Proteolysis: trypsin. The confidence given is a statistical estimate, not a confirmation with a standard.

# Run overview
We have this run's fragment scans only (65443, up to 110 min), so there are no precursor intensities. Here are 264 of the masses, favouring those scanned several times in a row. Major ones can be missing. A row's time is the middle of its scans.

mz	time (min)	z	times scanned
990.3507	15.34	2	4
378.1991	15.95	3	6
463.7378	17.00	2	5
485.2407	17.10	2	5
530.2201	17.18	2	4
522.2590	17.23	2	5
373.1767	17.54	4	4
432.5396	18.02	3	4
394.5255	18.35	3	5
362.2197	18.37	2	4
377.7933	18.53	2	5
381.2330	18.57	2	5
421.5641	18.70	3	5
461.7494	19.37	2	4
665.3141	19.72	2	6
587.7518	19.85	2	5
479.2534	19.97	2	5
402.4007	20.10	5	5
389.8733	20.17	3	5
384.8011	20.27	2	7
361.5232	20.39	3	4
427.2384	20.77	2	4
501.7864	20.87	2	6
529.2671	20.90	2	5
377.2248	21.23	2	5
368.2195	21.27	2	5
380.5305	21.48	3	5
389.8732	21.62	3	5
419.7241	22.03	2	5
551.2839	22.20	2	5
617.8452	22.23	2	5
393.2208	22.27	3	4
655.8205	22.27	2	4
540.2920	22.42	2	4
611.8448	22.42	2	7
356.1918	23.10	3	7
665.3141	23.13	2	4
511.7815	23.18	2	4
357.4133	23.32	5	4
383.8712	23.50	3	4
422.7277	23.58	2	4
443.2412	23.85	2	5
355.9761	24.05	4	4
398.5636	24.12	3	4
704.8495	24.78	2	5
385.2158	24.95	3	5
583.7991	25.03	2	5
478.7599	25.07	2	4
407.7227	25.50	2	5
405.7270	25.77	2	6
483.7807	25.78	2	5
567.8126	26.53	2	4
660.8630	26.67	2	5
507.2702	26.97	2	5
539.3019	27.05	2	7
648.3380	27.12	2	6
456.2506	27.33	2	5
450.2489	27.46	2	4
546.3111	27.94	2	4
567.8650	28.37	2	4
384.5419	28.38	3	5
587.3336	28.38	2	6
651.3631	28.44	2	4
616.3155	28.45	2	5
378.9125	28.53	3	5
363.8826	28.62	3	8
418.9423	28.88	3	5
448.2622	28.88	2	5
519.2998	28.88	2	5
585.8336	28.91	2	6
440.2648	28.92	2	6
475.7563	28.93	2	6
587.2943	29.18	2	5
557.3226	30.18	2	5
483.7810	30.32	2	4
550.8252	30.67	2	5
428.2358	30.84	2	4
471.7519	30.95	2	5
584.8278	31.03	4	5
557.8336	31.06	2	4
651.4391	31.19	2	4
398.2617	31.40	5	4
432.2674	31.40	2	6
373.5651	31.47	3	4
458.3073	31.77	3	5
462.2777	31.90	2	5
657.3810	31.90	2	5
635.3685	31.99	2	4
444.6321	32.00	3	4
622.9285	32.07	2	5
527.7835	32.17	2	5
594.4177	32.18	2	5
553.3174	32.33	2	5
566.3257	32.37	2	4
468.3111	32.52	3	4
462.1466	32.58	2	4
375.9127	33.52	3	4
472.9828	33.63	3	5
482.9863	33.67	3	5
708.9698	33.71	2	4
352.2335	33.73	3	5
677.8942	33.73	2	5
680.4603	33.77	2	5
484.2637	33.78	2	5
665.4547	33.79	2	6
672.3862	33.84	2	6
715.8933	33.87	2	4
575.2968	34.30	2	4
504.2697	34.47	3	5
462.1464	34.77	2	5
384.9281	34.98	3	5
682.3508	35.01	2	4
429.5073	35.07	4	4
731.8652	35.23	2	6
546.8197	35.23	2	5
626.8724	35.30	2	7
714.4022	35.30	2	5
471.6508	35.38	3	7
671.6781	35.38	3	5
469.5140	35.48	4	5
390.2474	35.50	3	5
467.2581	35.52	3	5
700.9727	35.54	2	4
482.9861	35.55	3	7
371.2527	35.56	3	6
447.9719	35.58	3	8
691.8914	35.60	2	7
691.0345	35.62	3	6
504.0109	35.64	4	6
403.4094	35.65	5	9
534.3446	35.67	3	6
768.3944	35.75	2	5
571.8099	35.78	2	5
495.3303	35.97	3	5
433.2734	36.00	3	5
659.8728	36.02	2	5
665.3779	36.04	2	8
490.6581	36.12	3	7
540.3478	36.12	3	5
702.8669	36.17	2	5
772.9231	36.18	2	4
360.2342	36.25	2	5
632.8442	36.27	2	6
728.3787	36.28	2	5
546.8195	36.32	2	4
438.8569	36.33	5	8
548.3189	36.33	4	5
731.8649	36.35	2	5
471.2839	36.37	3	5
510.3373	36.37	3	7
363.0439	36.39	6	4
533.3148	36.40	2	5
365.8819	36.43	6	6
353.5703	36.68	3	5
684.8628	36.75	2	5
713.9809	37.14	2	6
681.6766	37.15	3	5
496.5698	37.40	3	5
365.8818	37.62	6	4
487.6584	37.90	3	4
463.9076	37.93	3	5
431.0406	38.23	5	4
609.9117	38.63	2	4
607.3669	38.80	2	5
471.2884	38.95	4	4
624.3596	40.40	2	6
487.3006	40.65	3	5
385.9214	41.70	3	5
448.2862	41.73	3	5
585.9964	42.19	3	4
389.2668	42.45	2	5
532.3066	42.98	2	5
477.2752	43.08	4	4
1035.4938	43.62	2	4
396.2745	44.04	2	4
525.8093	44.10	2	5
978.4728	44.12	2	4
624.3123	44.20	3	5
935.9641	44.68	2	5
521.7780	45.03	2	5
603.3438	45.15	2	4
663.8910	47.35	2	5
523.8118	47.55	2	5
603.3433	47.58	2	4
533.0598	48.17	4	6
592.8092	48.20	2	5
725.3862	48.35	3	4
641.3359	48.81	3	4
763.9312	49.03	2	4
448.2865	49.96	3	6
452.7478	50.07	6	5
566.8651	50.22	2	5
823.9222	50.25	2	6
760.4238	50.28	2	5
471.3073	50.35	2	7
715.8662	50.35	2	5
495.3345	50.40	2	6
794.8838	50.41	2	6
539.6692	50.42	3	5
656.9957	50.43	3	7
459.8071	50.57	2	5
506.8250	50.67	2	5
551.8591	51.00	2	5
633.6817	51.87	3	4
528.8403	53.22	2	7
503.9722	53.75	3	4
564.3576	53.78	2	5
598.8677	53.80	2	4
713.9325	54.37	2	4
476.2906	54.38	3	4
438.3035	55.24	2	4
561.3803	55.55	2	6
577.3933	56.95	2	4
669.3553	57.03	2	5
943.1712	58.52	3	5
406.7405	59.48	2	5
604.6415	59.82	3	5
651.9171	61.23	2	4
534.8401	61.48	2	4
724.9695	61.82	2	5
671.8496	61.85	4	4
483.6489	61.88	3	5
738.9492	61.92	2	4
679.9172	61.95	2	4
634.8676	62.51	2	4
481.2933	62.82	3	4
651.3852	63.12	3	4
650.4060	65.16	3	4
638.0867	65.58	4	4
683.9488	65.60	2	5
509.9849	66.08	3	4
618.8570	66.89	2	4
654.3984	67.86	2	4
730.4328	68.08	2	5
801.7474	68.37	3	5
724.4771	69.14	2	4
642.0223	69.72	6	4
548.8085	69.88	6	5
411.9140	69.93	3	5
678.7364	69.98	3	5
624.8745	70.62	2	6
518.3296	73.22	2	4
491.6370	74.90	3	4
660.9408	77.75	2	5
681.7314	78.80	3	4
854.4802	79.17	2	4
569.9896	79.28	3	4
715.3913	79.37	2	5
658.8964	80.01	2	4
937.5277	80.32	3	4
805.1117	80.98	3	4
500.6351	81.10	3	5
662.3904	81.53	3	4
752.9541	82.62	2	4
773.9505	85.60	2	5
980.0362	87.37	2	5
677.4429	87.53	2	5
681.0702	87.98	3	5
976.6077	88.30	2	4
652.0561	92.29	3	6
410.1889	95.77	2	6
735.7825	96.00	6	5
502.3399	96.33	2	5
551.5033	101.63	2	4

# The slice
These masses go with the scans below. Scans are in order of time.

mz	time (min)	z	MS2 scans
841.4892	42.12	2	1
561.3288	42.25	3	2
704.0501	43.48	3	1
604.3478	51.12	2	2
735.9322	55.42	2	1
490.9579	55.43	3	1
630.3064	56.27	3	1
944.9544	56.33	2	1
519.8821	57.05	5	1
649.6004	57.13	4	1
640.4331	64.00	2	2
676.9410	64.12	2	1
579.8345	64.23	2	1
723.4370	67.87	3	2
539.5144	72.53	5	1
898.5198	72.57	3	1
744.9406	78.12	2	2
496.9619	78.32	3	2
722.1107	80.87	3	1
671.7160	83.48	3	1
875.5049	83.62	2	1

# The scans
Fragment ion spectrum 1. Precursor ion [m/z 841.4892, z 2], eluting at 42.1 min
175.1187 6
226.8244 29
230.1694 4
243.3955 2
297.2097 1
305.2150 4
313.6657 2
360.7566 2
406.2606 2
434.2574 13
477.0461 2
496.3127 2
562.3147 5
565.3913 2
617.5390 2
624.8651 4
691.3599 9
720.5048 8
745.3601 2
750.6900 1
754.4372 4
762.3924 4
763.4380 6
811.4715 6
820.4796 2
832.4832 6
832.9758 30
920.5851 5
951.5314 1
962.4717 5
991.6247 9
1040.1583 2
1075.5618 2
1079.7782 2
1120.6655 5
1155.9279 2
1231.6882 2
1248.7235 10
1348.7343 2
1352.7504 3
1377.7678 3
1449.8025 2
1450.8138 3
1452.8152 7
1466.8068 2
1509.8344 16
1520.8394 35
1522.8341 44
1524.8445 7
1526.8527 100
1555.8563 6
Peaks accounted for: 175.1187 [y(1)] | 305.2150 [cleaved tag] | 406.2606 [a(1)] | 434.2574 [b(1)] | 496.3127 [y(6)^2+] | 562.3147 [b(2)] | 624.8651 [y(8)^2+] | 691.3599 [b(3)] | 720.5048 [y(3)] | 745.3601 [b(4)-17] | 754.4372 [b(8)^2+] | 762.3924 [b(4)] | 832.4832 [parent-18^2+] | 832.9758 [parent-17^2+] | 920.5851 [y(5)] | 962.4717 [b(6)] | 991.6247 [y(6)] | 1075.5618 [b(7)] | 1120.6655 [y(7)] | 1231.6882 [y(8)-17] | 1248.7235 [y(8)]
Candidate sequences:
1) (+304.21)-EQEAAELK(+304.21)R (0.99)

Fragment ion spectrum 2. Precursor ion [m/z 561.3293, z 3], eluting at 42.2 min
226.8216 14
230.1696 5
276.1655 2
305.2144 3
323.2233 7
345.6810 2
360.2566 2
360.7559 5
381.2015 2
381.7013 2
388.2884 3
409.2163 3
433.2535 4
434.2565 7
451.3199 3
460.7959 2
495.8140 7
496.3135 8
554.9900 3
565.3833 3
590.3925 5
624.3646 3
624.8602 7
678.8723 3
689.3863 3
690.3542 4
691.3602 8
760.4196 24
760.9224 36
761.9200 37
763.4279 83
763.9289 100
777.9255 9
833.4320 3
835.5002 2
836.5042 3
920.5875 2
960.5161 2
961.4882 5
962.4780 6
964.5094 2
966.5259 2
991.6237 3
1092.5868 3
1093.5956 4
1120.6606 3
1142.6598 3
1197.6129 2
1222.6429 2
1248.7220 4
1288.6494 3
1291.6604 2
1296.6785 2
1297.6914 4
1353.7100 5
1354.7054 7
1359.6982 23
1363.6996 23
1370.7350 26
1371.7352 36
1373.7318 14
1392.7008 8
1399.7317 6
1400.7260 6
Same neutral mass as scan 1, in a different charge state and at about the same time. Recurring here: that scan's b(3), b(6), y(5), y(6), y(6)^2+, y(7), y(8) and y(8)^2+.
Peaks accounted for: 305.2144 [cleaved tag] | 360.7559 [y(3)^2+] | 434.2565 [b(1)] | 460.7959 [y(5)^2+] | 496.3135 [y(6)^2+] | 590.3925 [y(2)-17] | 624.8602 [y(8)^2+] | 691.3602 [b(3)] | 833.4320 [b(5)] | 920.5875 [y(5)] | 962.4780 [b(6)] | 991.6237 [y(6)] | 1120.6606 [y(7)] | 1248.7220 [y(8)]
Candidate sequences:
1) (+304.21)-EQEAAELK(+304.21)R (0.90)

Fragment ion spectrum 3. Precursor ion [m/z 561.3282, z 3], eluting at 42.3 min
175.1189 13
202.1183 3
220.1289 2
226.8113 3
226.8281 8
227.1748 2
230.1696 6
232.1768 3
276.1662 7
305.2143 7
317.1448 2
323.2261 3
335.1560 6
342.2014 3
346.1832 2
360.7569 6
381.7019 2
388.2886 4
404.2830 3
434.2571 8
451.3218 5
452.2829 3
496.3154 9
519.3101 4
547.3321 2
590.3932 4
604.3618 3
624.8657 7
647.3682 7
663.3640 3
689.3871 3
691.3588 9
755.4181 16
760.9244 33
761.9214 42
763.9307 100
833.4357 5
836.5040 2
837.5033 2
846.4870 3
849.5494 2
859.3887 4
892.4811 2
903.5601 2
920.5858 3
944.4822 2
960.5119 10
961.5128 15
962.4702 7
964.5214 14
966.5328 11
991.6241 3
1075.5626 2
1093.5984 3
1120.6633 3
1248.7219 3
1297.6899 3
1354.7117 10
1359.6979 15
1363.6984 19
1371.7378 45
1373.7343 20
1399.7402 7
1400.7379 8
Same neutral mass as scan 1, at another charge and at about the same time. Shared peaks include scan 1's b(7), y(1), y(5), y(6), y(6)^2+, y(7), y(8) and y(8)^2+.
Peaks accounted for: 175.1189 [y(1)] | 305.2143 [cleaved tag] | 360.7569 [y(3)^2+] | 434.2571 [b(1)] | 452.2829 [y(5)-17^2+] | 496.3154 [y(6)^2+] | 590.3932 [y(2)-17] | 624.8657 [y(8)^2+] | 663.3640 [a(3)] | 691.3588 [b(3)] | 833.4357 [b(5)] | 849.5494 [y(4)] | 903.5601 [y(5)-17] | 920.5858 [y(5)] | 962.4702 [b(6)] | 991.6241 [y(6)] | 1075.5626 [b(7)] | 1120.6633 [y(7)] | 1248.7219 [y(8)]
Candidate sequences:
1) (+304.21)-EQEAAELK(+304.21)R (0.99)

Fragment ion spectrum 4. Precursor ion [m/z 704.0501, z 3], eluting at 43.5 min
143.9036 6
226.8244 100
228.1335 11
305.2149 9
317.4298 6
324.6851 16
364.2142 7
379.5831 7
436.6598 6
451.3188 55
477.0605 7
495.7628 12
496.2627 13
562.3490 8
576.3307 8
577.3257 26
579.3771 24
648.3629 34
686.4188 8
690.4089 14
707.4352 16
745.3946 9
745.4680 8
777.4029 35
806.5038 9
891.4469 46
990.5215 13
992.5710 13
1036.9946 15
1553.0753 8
Peaks accounted for: 228.1335 [internal VQ] | 305.2149 [cleaved tag] | 451.3188 [y(1)] | 562.3490 [y(2)-17] | 577.3257 [b(4)] | 579.3771 [y(2)] | 648.3629 [b(5)] | 690.4089 [y(3)-17] | 707.4352 [y(3)] | 777.4029 [b(6)] | 806.5038 [y(4)] | 891.4469 [b(7)] | 990.5215 [b(8)] | 992.5710 [y(6)]
Candidate sequences:
1) (+304.21)-GASGAENVQGEVQQK(+304.21) (0.99)

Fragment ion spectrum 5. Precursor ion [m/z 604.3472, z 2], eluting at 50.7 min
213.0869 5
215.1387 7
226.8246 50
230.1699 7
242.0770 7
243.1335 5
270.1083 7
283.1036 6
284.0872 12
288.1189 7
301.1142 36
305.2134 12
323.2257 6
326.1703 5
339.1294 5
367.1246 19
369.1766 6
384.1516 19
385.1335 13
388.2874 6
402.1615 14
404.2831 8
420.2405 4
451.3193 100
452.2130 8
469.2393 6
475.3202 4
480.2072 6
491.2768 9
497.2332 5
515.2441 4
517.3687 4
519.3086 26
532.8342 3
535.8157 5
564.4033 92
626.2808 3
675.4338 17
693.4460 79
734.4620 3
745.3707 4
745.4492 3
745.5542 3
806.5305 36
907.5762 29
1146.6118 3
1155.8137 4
Peaks accounted for: 215.1387 [internal TL] | 243.1335 [internal LE] | 270.1083 [internal GET-18] | 283.1036 [b(3)-18] | 284.0872 [b(3)-17] | 288.1189 [internal GET] | 301.1142 [b(3)] | 305.2134 [cleaved tag] | 384.1516 [b(4)-18] | 385.1335 [b(4)-17] | 402.1615 [b(4)] | 451.3193 [y(1)] | 497.2332 [b(5)-18] | 515.2441 [b(5)] | 564.4033 [y(2)] | 626.2808 [b(6)-18] | 675.4338 [y(3)-18] | 693.4460 [y(3)] | 806.5305 [y(4)] | 907.5762 [y(5)]
Candidate sequences:
1) NGETLELK(+304.21) (0.99)

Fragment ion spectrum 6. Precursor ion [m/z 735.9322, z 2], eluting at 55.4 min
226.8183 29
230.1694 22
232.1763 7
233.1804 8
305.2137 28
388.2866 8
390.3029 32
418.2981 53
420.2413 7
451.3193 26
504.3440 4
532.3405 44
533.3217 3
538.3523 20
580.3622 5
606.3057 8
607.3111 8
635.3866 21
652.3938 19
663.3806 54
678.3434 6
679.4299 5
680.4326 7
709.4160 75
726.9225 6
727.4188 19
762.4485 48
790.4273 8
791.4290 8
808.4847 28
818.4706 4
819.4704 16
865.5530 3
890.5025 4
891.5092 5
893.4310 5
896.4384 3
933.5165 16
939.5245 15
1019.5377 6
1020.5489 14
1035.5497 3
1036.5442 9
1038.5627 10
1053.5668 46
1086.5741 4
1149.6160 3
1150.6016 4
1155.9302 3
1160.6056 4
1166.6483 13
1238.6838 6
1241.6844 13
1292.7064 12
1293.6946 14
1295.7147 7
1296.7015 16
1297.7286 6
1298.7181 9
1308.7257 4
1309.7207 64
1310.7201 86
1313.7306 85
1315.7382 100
Peaks accounted for: 305.2137 [cleaved tag] | 390.3029 [a(1)] | 418.2981 [b(1)] | 451.3193 [y(1)] | 504.3440 [a(2)] | 532.3405 [b(2)] | 538.3523 [y(2)] | 635.3866 [a(3)] | 652.3938 [y(3)] | 663.3806 [b(3)] | 709.4160 [y(4)] | 726.9225 [parent-18^2+] | 727.4188 [parent-17^2+] | 762.4485 [b(4)] | 808.4847 [y(5)] | 819.4704 [b(5)] | 933.5165 [b(6)] | 939.5245 [y(6)] | 1020.5489 [b(7)] | 1035.5497 [y(7)-18] | 1036.5442 [y(7)-17] | 1053.5668 [y(7)]
Candidate sequences:
1) (+304.21)-INMVGNSK(+304.21) (0.99)

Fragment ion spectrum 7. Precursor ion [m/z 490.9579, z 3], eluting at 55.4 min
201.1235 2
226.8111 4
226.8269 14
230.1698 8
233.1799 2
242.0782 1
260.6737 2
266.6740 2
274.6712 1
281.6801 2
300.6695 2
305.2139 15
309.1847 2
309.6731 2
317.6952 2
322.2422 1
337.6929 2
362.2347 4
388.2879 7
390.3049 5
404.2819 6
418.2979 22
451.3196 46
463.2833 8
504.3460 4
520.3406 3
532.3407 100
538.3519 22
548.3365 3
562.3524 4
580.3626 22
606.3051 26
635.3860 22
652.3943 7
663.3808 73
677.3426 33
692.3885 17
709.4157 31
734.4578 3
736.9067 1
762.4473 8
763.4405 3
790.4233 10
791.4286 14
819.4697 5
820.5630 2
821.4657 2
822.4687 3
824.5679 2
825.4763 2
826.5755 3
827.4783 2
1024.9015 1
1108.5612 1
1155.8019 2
The same neutral mass as scan 6, at another charge and at about the same time. The peaks in common include that scan's b(2), b(3), b(4), b(5), y(1), y(2), y(3) and y(4).
Peaks accounted for: 260.6737 [y(2)-18^2+] | 305.2139 [cleaved tag] | 317.6952 [y(3)-18^2+] | 390.3049 [a(1)] | 418.2979 [b(1)] | 451.3196 [y(1)] | 504.3460 [a(2)] | 520.3406 [y(2)-18] | 532.3407 [b(2)] | 538.3519 [y(2)] | 635.3860 [a(3)] | 652.3943 [y(3)] | 663.3808 [b(3)] | 692.3885 [y(4)-17] | 709.4157 [y(4)] | 734.4578 [a(4)] | 762.4473 [b(4)] | 819.4697 [b(5)]
Candidate sequences:
1) (+304.21)-INMVGNSK(+304.21) (0.99)

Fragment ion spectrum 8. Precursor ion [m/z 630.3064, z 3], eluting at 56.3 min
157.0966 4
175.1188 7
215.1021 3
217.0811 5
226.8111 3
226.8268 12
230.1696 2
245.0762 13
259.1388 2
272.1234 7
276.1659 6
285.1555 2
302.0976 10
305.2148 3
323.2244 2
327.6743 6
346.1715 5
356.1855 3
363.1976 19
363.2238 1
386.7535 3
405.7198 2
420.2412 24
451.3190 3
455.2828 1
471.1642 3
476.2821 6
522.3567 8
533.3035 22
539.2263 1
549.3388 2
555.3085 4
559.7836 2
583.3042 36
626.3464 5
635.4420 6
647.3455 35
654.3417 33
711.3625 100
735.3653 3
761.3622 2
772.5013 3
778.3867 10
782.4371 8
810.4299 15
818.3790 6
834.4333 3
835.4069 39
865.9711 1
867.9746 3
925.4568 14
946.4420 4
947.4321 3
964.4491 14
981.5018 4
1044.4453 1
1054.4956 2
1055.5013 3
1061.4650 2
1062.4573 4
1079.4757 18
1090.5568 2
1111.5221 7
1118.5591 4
Peaks accounted for: 157.0966 [internal GV] | 175.1188 [y(1)] | 215.1021 [internal VD] | 217.0811 [internal DE-28] | 245.0762 [internal DE] | 259.1388 [y(2)-17] | 272.1234 [internal GVD] | 276.1659 [y(2)] | 285.1555 [internal NGL] | 302.0976 [internal DEG] | 305.2148 [cleaved tag] | 346.1715 [y(3)-17] | 363.1976 [y(3)] | 420.2412 [b(1)] | 476.2821 [y(4)] | 533.3035 [y(5)] | 555.3085 [a(2)] | 583.3042 [b(2)] | 626.3464 [a(3)] | 647.3455 [y(6)] | 654.3417 [b(3)] | 711.3625 [b(4)] | 761.3622 [y(7)-17] | 778.3867 [y(7)] | 782.4371 [a(5)] | 810.4299 [b(5)] | 818.3790 [y(8)-17] | 835.4069 [y(8)] | 925.4568 [b(6)] | 946.4420 [y(9)-18] | 947.4321 [y(9)-17] | 964.4491 [y(9)] | 1054.4956 [b(7)] | 1061.4650 [y(10)-18] | 1062.4573 [y(10)-17] | 1079.4757 [y(10)] | 1111.5221 [b(8)]
Candidate sequences:
1) (+304.21)-DYAGVDEGMNGLSTR (0.99)

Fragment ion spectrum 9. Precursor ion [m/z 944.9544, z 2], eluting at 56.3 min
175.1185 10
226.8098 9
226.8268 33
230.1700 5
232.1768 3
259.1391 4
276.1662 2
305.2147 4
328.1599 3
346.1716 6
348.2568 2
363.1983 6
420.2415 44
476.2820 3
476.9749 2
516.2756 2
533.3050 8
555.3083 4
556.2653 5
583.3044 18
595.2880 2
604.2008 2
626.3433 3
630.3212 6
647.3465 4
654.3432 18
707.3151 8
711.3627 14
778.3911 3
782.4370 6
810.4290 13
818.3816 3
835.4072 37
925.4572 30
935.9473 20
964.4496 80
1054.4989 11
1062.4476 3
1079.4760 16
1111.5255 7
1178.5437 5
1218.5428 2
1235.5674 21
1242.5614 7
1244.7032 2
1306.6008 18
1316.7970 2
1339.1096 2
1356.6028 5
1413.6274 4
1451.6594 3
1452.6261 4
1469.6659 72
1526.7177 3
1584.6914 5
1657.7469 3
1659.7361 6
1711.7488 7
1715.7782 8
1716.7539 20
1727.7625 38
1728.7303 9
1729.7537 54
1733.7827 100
The same neutral mass as scan 8, in a different charge state and at about the same time. Shared peaks include scan 8's y(3), y(4), y(5), y(6), y(7), y(8), y(9) and y(10).
Peaks accounted for: 175.1185 [y(1)] | 259.1391 [y(2)-17] | 276.1662 [y(2)] | 305.2147 [cleaved tag] | 346.1716 [y(3)-17] | 363.1983 [y(3)] | 420.2415 [b(1)] | 476.2820 [y(4)] | 516.2756 [y(5)-17] | 533.3050 [y(5)] | 555.3083 [a(2)] | 583.3044 [b(2)] | 626.3433 [a(3)] | 630.3212 [y(6)-17] | 647.3465 [y(6)] | 654.3432 [b(3)] | 711.3627 [b(4)] | 778.3911 [y(7)] | 782.4370 [a(5)] | 810.4290 [b(5)] | 818.3816 [y(8)-17] | 835.4072 [y(8)] | 925.4572 [b(6)] | 935.9473 [parent-18^2+] | 964.4496 [y(9)] | 1054.4989 [b(7)] | 1062.4476 [y(10)-17] | 1079.4760 [y(10)] | 1111.5255 [b(8)] | 1178.5437 [y(11)] | 1218.5428 [y(12)-17] | 1235.5674 [y(12)] | 1242.5614 [b(9)] | 1306.6008 [y(13)] | 1356.6028 [b(10)] | 1413.6274 [b(11)] | 1451.6594 [y(14)-18] | 1469.6659 [y(14)] | 1526.7177 [b(12)]
Candidate sequences:
1) (+304.21)-DYAGVDEGMNGLSTR (0.99)

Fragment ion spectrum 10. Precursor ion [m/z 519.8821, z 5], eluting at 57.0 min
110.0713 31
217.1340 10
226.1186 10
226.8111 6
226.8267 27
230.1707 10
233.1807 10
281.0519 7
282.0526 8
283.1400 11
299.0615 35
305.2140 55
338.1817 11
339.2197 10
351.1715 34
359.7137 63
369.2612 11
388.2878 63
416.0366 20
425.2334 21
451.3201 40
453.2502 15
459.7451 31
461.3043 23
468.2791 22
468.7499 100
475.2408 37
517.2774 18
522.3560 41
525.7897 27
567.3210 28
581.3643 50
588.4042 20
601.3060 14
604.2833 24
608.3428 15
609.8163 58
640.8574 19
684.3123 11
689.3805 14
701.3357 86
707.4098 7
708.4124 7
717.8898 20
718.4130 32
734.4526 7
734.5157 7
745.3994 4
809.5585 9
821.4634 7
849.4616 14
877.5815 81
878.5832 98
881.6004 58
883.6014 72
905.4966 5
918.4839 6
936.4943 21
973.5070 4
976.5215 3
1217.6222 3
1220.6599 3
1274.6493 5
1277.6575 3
Peaks accounted for: 110.0713 [immonium H] | 226.1186 [internal PQ] | 283.1400 [internal PQG] | 305.2140 [cleaved tag] | 338.1817 [y(2)] | 351.1715 [y(5)^2+] | 359.7137 [b(3)^2+] | 425.2334 [b(4)^2+] | 459.7451 [b(5)-18^2+] | 468.2791 [b(1)] | 468.7499 [b(5)^2+] | 475.2408 [y(3)] | 517.2774 [b(6)^2+] | 567.3210 [y(6)^2+] | 581.3643 [b(2)] | 601.3060 [b(8)-17^2+] | 604.2833 [y(4)] | 609.8163 [b(8)^2+] | 640.8574 [y(7)^2+] | 684.3123 [y(5)-17] | 689.3805 [y(8)^2+] | 701.3357 [y(5)] | 717.8898 [y(9)^2+] | 718.4130 [b(3)] | 734.4526 [internal GPFK(+304.21)] | 821.4634 [a(4)] | 849.4616 [b(4)] | 918.4839 [b(5)-18] | 936.4943 [b(5)]
Candidate sequences:
1) (+304.21)-YLHMSPQGPFK(+304.21)PEHYR (0.99)

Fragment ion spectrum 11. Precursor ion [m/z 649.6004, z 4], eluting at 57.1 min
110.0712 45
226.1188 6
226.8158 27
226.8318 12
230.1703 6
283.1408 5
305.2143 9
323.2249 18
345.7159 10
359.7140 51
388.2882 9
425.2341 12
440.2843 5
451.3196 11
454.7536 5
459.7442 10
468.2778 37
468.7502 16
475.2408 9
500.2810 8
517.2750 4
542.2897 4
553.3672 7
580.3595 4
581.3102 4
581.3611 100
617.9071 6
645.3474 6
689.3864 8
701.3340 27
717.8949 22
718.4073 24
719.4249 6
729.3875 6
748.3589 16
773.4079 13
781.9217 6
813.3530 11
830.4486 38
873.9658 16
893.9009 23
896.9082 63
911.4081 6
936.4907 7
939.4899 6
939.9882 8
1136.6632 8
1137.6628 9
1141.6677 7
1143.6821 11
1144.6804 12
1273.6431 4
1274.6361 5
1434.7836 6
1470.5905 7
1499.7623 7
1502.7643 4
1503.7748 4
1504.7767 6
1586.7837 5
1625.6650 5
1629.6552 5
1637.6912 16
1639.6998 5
Same neutral mass as scan 10, at another charge and at about the same time. The peaks in common include that scan's b(4)^2+, b(5), b(5)^2+, b(6)^2+, y(3), y(5), y(8)^2+ and y(9)^2+.
Peaks accounted for: 110.0712 [immonium H] | 226.1188 [internal PQ] | 283.1408 [internal PQG] | 305.2143 [cleaved tag] | 359.7140 [b(3)^2+] | 425.2341 [b(4)^2+] | 440.2843 [a(1)] | 459.7442 [b(5)-18^2+] | 468.2778 [b(1)] | 468.7502 [b(5)^2+] | 475.2408 [y(3)] | 517.2750 [b(6)^2+] | 553.3672 [a(2)] | 581.3102 [b(7)^2+] | 581.3611 [b(2)] | 645.3474 [parent-17^4+] | 689.3864 [y(8)^2+] | 701.3340 [y(5)] | 717.8949 [y(9)^2+] | 773.4079 [y(10)-17^2+] | 781.9217 [y(10)^2+] | 830.4486 [y(11)^2+] | 873.9658 [y(12)^2+] | 936.4907 [b(5)] | 939.4899 [y(13)^2+] | 939.9882 [y(13)^2+ M+1] | 1434.7836 [y(9)]
Candidate sequences:
1) (+304.21)-YLHMSPQGPFK(+304.21)PEHYR (0.99)

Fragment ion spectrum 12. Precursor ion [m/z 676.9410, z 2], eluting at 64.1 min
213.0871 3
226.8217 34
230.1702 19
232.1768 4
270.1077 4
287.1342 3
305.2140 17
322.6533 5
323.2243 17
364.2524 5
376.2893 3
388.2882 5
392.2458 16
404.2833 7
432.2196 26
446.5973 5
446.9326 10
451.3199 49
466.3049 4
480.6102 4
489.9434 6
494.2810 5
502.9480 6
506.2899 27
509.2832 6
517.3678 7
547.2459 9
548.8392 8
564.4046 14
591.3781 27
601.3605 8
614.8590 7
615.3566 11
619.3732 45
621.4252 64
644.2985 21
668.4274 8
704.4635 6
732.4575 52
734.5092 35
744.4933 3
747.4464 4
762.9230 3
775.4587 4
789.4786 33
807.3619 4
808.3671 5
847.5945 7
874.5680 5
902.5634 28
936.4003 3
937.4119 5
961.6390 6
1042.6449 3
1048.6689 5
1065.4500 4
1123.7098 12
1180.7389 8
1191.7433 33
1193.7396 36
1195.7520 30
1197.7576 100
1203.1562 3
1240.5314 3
Peaks accounted for: 305.2140 [cleaved tag] | 364.2524 [a(1)] | 392.2458 [b(1)] | 451.3199 [y(1)] | 506.2899 [b(2)] | 564.4046 [y(2)] | 591.3781 [a(3)] | 601.3605 [b(3)-18] | 619.3732 [b(3)] | 621.4252 [y(3)] | 668.4274 [parent-17^2+] | 704.4635 [a(4)] | 732.4575 [b(4)] | 734.5092 [y(4)] | 789.4786 [b(5)] | 847.5945 [y(5)] | 874.5680 [a(6)] | 902.5634 [b(6)] | 961.6390 [y(6)]
Candidate sequences:
1) (+304.21)-SNIIGIK(+304.21) (0.99)

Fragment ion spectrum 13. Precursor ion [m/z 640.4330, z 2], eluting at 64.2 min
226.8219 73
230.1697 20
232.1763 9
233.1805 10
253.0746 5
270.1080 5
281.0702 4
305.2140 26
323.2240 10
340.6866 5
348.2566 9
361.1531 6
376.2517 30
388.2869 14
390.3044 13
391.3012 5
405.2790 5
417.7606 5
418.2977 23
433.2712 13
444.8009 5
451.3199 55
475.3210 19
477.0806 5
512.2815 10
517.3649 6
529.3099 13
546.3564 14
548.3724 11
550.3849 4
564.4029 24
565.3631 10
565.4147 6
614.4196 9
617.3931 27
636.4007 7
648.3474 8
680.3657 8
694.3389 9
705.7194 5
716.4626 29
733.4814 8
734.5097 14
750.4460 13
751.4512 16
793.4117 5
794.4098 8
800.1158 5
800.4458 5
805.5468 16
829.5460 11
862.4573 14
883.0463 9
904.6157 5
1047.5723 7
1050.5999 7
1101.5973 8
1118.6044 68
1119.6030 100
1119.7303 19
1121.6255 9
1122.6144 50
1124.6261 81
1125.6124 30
Peaks accounted for: 305.2140 [cleaved tag] | 348.2566 [a(1)] | 376.2517 [b(1)] | 451.3199 [y(1)] | 475.3210 [b(2)] | 546.3564 [b(3)] | 564.4029 [y(2)] | 617.3931 [b(4)] | 716.4626 [b(5)] | 734.5097 [y(4)] | 805.5468 [y(5)] | 829.5460 [b(6)] | 904.6157 [y(6)]
Candidate sequences:
1) (+304.21)-AVAAVLK(+304.21) (0.95)

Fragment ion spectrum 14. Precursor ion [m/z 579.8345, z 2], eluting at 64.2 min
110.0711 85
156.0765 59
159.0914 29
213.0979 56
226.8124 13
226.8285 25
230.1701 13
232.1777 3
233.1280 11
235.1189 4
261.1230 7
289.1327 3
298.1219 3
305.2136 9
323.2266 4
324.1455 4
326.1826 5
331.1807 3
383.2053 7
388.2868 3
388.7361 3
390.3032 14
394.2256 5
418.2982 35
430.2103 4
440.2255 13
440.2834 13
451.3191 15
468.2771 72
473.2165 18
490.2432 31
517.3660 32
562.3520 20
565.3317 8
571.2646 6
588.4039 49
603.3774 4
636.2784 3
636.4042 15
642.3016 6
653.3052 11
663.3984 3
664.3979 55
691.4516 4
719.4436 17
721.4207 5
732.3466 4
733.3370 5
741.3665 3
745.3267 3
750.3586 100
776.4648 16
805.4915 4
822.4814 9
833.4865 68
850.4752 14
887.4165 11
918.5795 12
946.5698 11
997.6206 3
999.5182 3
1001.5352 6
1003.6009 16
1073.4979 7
Peaks accounted for: 110.0711 [immonium H] | 156.0765 [y(1)] | 213.0979 [y(2)] | 305.2136 [cleaved tag] | 326.1826 [y(3)] | 383.2053 [y(4)] | 390.3032 [a(1)] | 418.2982 [b(1)] | 440.2255 [y(5)] | 517.3660 [b(2)] | 571.2646 [y(6)] | 588.4039 [b(3)] | 642.3016 [y(7)] | 691.4516 [a(4)] | 719.4436 [b(4)] | 741.3665 [y(8)] | 776.4648 [b(5)] | 805.4915 [a(6)] | 833.4865 [b(6)] | 918.5795 [a(7)] | 946.5698 [b(7)] | 1003.6009 [b(8)]
Candidate sequences:
1) (+304.21)-LVAMGGIGH (0.99)

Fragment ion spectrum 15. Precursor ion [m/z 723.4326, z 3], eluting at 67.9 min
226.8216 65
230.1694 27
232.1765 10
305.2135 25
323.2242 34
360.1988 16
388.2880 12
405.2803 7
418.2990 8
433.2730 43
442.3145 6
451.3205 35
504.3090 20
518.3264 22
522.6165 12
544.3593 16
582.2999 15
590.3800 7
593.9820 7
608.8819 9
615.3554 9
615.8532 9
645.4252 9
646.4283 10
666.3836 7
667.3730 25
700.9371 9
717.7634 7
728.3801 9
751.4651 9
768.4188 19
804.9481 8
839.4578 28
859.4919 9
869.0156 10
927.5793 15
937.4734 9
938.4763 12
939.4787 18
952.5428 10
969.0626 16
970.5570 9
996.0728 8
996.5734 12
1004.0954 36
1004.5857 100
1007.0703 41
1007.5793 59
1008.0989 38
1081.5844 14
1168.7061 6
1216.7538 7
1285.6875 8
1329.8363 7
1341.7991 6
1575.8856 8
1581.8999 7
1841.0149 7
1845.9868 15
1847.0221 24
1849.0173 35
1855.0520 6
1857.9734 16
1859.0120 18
Peaks accounted for: 305.2135 [cleaved tag] | 405.2803 [a(1)] | 433.2730 [b(1)] | 442.3145 [y(2)^2+] | 451.3205 [y(1)] | 504.3090 [b(2)] | 544.3593 [y(4)^2+] | 608.8819 [y(5)^2+] | 667.3730 [b(3)] | 700.9371 [y(7)^2+] | 717.7634 [parent-17^3+] | 751.4651 [y(8)^2+] | 768.4188 [b(4)] | 839.4578 [b(5)] | 859.4919 [b(10)^2+] | 952.5428 [b(6)] | 1081.5844 [b(7)] | 1216.7538 [y(5)] | 1329.8363 [y(6)]
Candidate sequences:
1) (+304.21)-QAYTALEGFK(+304.21)K(+304.21) (0.99)

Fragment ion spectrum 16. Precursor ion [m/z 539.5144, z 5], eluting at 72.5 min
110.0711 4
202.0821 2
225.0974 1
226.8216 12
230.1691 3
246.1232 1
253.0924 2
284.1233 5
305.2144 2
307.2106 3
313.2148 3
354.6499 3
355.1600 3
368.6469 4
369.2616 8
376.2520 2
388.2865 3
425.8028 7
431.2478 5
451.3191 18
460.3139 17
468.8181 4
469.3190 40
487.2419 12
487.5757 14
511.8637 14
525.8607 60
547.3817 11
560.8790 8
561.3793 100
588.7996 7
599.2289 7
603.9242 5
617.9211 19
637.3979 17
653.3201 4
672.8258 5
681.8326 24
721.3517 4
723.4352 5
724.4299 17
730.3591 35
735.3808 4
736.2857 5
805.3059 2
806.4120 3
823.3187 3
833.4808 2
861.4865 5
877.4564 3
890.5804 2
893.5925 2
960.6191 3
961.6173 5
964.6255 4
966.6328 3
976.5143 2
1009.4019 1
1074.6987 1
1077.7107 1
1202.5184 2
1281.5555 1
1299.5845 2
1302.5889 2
Peaks accounted for: 110.0711 [immonium H] | 225.0974 [internal HS] | 253.0924 [internal DH] | 284.1233 [internal PGE] | 305.2144 [cleaved tag] | 355.1600 [internal PGEA] | 369.2616 [b(1)^2+] | 425.8028 [b(2)^2+] | 431.2478 [y(4)^2+] | 451.3191 [y(1)] | 460.3139 [b(3)-18^2+] | 469.3190 [b(3)^2+] | 487.2419 [y(10)^3+] | 487.5757 [y(10)^3+ M+1] | 525.8607 [b(4)^2+] | 561.3793 [b(5)^2+] | 588.7996 [y(7)^2+] | 599.2289 [internal PGEAED] | 617.9211 [b(6)^2+] | 637.3979 [y(2)] | 653.3201 [y(8)^2+] | 672.8258 [y(9)-18^2+] | 681.8326 [y(9)^2+] | 721.3517 [y(10)-18^2+] | 724.4299 [y(3)] | 730.3591 [y(10)^2+] | 861.4865 [y(4)] | 976.5143 [y(5)]
Candidate sequences:
1) (+304.21)-K(+304.21)ISLALPGEAEDHSWK(+304.21) (0.99)

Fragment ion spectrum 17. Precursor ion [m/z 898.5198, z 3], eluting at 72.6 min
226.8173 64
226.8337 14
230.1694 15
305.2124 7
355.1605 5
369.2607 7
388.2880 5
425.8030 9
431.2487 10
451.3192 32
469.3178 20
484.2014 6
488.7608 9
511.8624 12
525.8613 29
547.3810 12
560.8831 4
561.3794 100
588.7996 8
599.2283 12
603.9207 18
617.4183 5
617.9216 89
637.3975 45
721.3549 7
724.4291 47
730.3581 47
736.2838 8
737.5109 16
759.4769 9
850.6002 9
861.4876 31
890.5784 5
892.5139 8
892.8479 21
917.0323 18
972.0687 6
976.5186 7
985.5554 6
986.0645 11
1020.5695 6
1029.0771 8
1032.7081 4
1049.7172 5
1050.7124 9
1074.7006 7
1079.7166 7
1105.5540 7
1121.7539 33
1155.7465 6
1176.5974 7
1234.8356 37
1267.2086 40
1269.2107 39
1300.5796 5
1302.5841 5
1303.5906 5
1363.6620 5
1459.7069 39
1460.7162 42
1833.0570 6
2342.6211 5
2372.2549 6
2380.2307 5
Same neutral mass as scan 16, at another charge and at about the same time. Recurring here: that scan's y(1), y(2), y(3), y(4), y(4)^2+, y(5), y(7)^2+ and y(10)^2+.
Peaks accounted for: 305.2124 [cleaved tag] | 355.1605 [internal PGEA] | 369.2607 [b(1)^2+] | 425.8030 [b(2)^2+] | 431.2487 [y(4)^2+] | 451.3192 [y(1)] | 469.3178 [b(3)^2+] | 484.2014 [internal PGEAE] | 488.7608 [y(5)^2+] | 525.8613 [b(4)^2+] | 561.3794 [b(5)^2+] | 588.7996 [y(7)^2+] | 599.2283 [internal PGEAED] | 617.9216 [b(6)^2+] | 637.3975 [y(2)] | 721.3549 [y(10)-18^2+] | 724.4291 [y(3)] | 730.3581 [y(10)^2+] | 737.5109 [b(1)] | 759.4769 [b(9)^2+] | 850.6002 [b(2)] | 861.4876 [y(4)] | 892.5139 [parent-18^3+] | 892.8479 [parent-17^3+] | 917.0323 [b(12)^2+] | 976.5186 [y(5)] | 985.5554 [b(13)^2+] | 986.0645 [b(13)^2+ M+1] | 1020.5695 [b(14)-17^2+] | 1029.0771 [b(14)^2+] | 1032.7081 [b(4)-18] | 1050.7124 [b(4)] | 1105.5540 [y(6)] | 1121.7539 [b(5)] | 1176.5974 [y(7)] | 1234.8356 [b(6)] | 1459.7069 [y(10)] | 1460.7162 [y(10) M+1] | 1833.0570 [b(12)]
Candidate sequences:
1) (+304.21)-K(+304.21)ISLALPGEAEDHSWK(+304.21) (0.99)

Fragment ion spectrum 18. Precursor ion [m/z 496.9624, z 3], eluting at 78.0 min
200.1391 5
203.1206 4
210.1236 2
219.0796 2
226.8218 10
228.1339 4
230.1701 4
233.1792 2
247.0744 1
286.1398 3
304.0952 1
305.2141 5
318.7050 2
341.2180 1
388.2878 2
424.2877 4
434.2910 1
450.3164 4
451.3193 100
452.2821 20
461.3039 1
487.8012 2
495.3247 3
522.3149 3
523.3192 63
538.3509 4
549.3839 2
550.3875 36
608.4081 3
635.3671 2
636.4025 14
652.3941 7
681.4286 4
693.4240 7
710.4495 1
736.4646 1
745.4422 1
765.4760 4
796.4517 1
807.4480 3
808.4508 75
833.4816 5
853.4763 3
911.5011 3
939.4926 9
Peaks accounted for: 219.0796 [internal DM-28] | 247.0744 [internal DM] | 286.1398 [internal IGD] | 304.0952 [internal GDM] | 305.2141 [cleaved tag] | 341.2180 [y(3)^2+] | 424.2877 [a(1)] | 434.2910 [y(1)-17] | 451.3193 [y(1)] | 452.2821 [b(1)] | 495.3247 [a(2)] | 523.3192 [b(2)] | 550.3875 [y(2)] | 608.4081 [a(3)] | 636.4025 [b(3)] | 681.4286 [y(3)] | 693.4240 [b(4)] | 796.4517 [y(4)] | 808.4508 [b(5)] | 853.4763 [y(5)] | 911.5011 [a(6)] | 939.4926 [b(6)]
Candidate sequences:
1) (+304.21)-FAIGDMVK(+304.21) (0.99)

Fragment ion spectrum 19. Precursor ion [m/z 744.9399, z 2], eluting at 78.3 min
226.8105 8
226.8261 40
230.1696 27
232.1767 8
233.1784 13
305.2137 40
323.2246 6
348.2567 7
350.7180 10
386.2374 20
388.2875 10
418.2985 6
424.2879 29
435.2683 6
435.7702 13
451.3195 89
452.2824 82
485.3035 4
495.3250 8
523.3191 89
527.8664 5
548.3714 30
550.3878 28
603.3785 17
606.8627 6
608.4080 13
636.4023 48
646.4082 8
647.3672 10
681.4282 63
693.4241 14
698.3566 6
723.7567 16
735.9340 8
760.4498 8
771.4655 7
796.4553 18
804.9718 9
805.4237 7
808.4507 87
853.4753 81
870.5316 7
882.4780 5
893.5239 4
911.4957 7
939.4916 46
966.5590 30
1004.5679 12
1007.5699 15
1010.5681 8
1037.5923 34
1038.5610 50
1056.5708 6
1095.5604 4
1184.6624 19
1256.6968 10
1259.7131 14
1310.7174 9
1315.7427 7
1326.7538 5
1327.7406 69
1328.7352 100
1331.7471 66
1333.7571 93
The same neutral mass as scan 18, in a different charge state and at about the same time. Recurring here: that scan's b(4), b(5), b(6), y(1), y(2), y(3), y(4) and y(5).
Peaks accounted for: 305.2137 [cleaved tag] | 424.2879 [a(1)] | 451.3195 [y(1)] | 452.2824 [b(1)] | 495.3250 [a(2)] | 523.3191 [b(2)] | 550.3878 [y(2)] | 608.4080 [a(3)] | 636.4023 [b(3)] | 681.4282 [y(3)] | 693.4241 [b(4)] | 735.9340 [parent-18^2+] | 796.4553 [y(4)] | 808.4507 [b(5)] | 853.4753 [y(5)] | 911.4957 [a(6)] | 939.4916 [b(6)] | 966.5590 [y(6)] | 1010.5681 [a(7)] | 1037.5923 [y(7)] | 1038.5610 [b(7)]
Candidate sequences:
1) (+304.21)-FAIGDMVK(+304.21) (0.99)

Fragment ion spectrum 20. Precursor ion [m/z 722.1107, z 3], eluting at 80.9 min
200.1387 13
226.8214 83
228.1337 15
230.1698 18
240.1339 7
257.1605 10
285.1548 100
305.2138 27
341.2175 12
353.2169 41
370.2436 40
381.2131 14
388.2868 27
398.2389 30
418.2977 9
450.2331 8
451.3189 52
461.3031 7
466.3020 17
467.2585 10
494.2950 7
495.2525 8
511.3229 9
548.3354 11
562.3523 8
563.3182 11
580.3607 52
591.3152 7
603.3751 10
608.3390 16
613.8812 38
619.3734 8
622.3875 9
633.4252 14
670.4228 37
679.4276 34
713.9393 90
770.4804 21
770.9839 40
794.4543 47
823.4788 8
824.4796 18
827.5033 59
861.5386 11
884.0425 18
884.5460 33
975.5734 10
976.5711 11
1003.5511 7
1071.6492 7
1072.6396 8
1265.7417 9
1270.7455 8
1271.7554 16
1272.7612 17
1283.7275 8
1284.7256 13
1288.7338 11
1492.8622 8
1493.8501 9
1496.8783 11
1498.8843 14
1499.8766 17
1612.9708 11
Peaks accounted for: 200.1387 [internal NL-28] | 228.1337 [internal NL] | 257.1605 [a(3)] | 285.1548 [b(3)] | 305.2138 [cleaved tag] | 341.2175 [internal NLL] | 370.2436 [a(4)] | 381.2131 [b(4)-17] | 398.2389 [b(4)] | 451.3189 [y(1)] | 494.2950 [b(5)-17] | 511.3229 [b(5)] | 548.3354 [internal K(+304.21)D] | 562.3523 [y(2)-18] | 580.3607 [y(2)] | 608.3390 [b(6)-17] | 613.8812 [y(5)^2+] | 633.4252 [internal SLK(+304.21)] | 670.4228 [y(6)^2+] | 679.4276 [y(3)] | 713.9393 [y(7)^2+] | 770.4804 [y(8)^2+] | 794.4543 [y(4)] | 827.5033 [y(9)^2+] | 884.0425 [y(10)^2+] | 884.5460 [y(10)^2+ M+1]
Candidate sequences:
1) IGNLLNLSLK(+304.21)DVEK(+304.21) (0.99)

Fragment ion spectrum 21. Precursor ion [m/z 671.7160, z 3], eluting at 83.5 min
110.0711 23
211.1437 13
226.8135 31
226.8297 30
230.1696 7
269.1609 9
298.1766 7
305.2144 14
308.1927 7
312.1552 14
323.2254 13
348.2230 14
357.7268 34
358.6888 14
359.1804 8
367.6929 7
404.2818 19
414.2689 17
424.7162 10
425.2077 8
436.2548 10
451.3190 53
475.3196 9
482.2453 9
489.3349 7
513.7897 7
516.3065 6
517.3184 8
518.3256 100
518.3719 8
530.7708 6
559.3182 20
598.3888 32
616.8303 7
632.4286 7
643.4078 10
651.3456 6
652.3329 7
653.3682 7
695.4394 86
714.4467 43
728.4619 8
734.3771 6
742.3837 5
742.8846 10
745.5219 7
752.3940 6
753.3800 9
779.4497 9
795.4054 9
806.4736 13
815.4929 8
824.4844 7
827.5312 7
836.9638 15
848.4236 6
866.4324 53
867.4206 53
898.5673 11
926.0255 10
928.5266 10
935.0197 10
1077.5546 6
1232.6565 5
Peaks accounted for: 305.2144 [cleaved tag] | 348.2230 [y(3)^2+] | 436.2548 [b(1)] | 451.3190 [y(1)] | 517.3184 [y(6)-17^2+] | 598.3888 [y(2)] | 651.3456 [b(3)] | 695.4394 [y(3)] | 734.3771 [b(4)-18] | 752.3940 [b(4)] | 806.4736 [y(4)-18] | 824.4844 [y(4)] | 848.4236 [b(5)-18] | 866.4324 [b(5)]
Candidate sequences:
1) (+304.21)-MNTTNPLLQ(+0.98)PFK(+304.21) (0.90)

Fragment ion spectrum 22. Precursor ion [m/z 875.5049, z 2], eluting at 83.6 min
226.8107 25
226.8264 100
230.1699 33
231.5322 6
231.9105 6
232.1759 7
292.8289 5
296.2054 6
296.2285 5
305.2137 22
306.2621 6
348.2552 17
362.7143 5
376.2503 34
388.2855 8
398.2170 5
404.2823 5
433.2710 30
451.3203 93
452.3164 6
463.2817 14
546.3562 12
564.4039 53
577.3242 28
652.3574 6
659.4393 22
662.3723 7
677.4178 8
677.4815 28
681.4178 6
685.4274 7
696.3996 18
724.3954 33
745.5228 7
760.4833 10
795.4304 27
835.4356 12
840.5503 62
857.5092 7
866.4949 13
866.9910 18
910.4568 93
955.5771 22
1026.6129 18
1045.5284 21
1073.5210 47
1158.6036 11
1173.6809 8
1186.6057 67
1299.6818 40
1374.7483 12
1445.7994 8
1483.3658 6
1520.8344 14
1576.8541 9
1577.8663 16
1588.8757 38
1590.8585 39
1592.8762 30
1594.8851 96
Peaks accounted for: 305.2137 [cleaved tag] | 348.2552 [a(1)] | 376.2503 [b(1)] | 451.3203 [y(1)] | 463.2817 [b(2)] | 564.4039 [y(2)] | 577.3242 [b(3)] | 677.4815 [y(3)] | 696.3996 [a(4)] | 724.3954 [b(4)] | 795.4304 [b(5)] | 840.5503 [y(4)] | 866.4949 [parent-18^2+] | 866.9910 [parent-17^2+] | 910.4568 [b(6)] | 955.5771 [y(5)] | 1026.6129 [y(6)] | 1045.5284 [a(7)] | 1073.5210 [b(7)] | 1158.6036 [a(8)] | 1173.6809 [y(7)] | 1186.6057 [b(8)] | 1299.6818 [b(9)] | 1374.7483 [y(9)]
Candidate sequences:
1) (+304.21)-ASNFADYLLK(+304.21) (0.99)

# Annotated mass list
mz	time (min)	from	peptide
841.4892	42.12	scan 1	(+304.21)-EQEAAELK(+304.21)R
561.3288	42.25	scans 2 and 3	(+304.21)-EQEAAELK(+304.21)R
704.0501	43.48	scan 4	(+304.21)-GASGAENVQGEVQQK(+304.21)
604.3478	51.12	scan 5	NGETLELK(+304.21)
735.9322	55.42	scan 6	(+304.21)-INMVGNSK(+304.21)
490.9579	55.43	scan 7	(+304.21)-INMVGNSK(+304.21)
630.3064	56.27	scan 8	(+304.21)-DYAGVDEGMNGLSTR
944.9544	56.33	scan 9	(+304.21)-DYAGVDEGMNGLSTR
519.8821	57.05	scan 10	(+304.21)-YLHMSPQGPFK(+304.21)PEHYR
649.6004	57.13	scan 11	(+304.21)-YLHMSPQGPFK(+304.21)PEHYR
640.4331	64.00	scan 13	(+304.21)-AVAAVLK(+304.21)
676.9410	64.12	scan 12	(+304.21)-SNIIGIK(+304.21)
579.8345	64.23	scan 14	(+304.21)-LVAMGGIGH
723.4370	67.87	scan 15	(+304.21)-QAYTALEGFK(+304.21)K(+304.21)
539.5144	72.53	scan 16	(+304.21)-K(+304.21)ISLALPGEAEDHSWK(+304.21)
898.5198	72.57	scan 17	(+304.21)-K(+304.21)ISLALPGEAEDHSWK(+304.21)
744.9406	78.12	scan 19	(+304.21)-FAIGDMVK(+304.21)
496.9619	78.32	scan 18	(+304.21)-FAIGDMVK(+304.21)
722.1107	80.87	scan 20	IGNLLNLSLK(+304.21)DVEK(+304.21)
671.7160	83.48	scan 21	(+304.21)-MNTTNPLLQ(+0.98)PFK(+304.21)
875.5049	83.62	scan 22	(+304.21)-ASNFADYLLK(+304.21)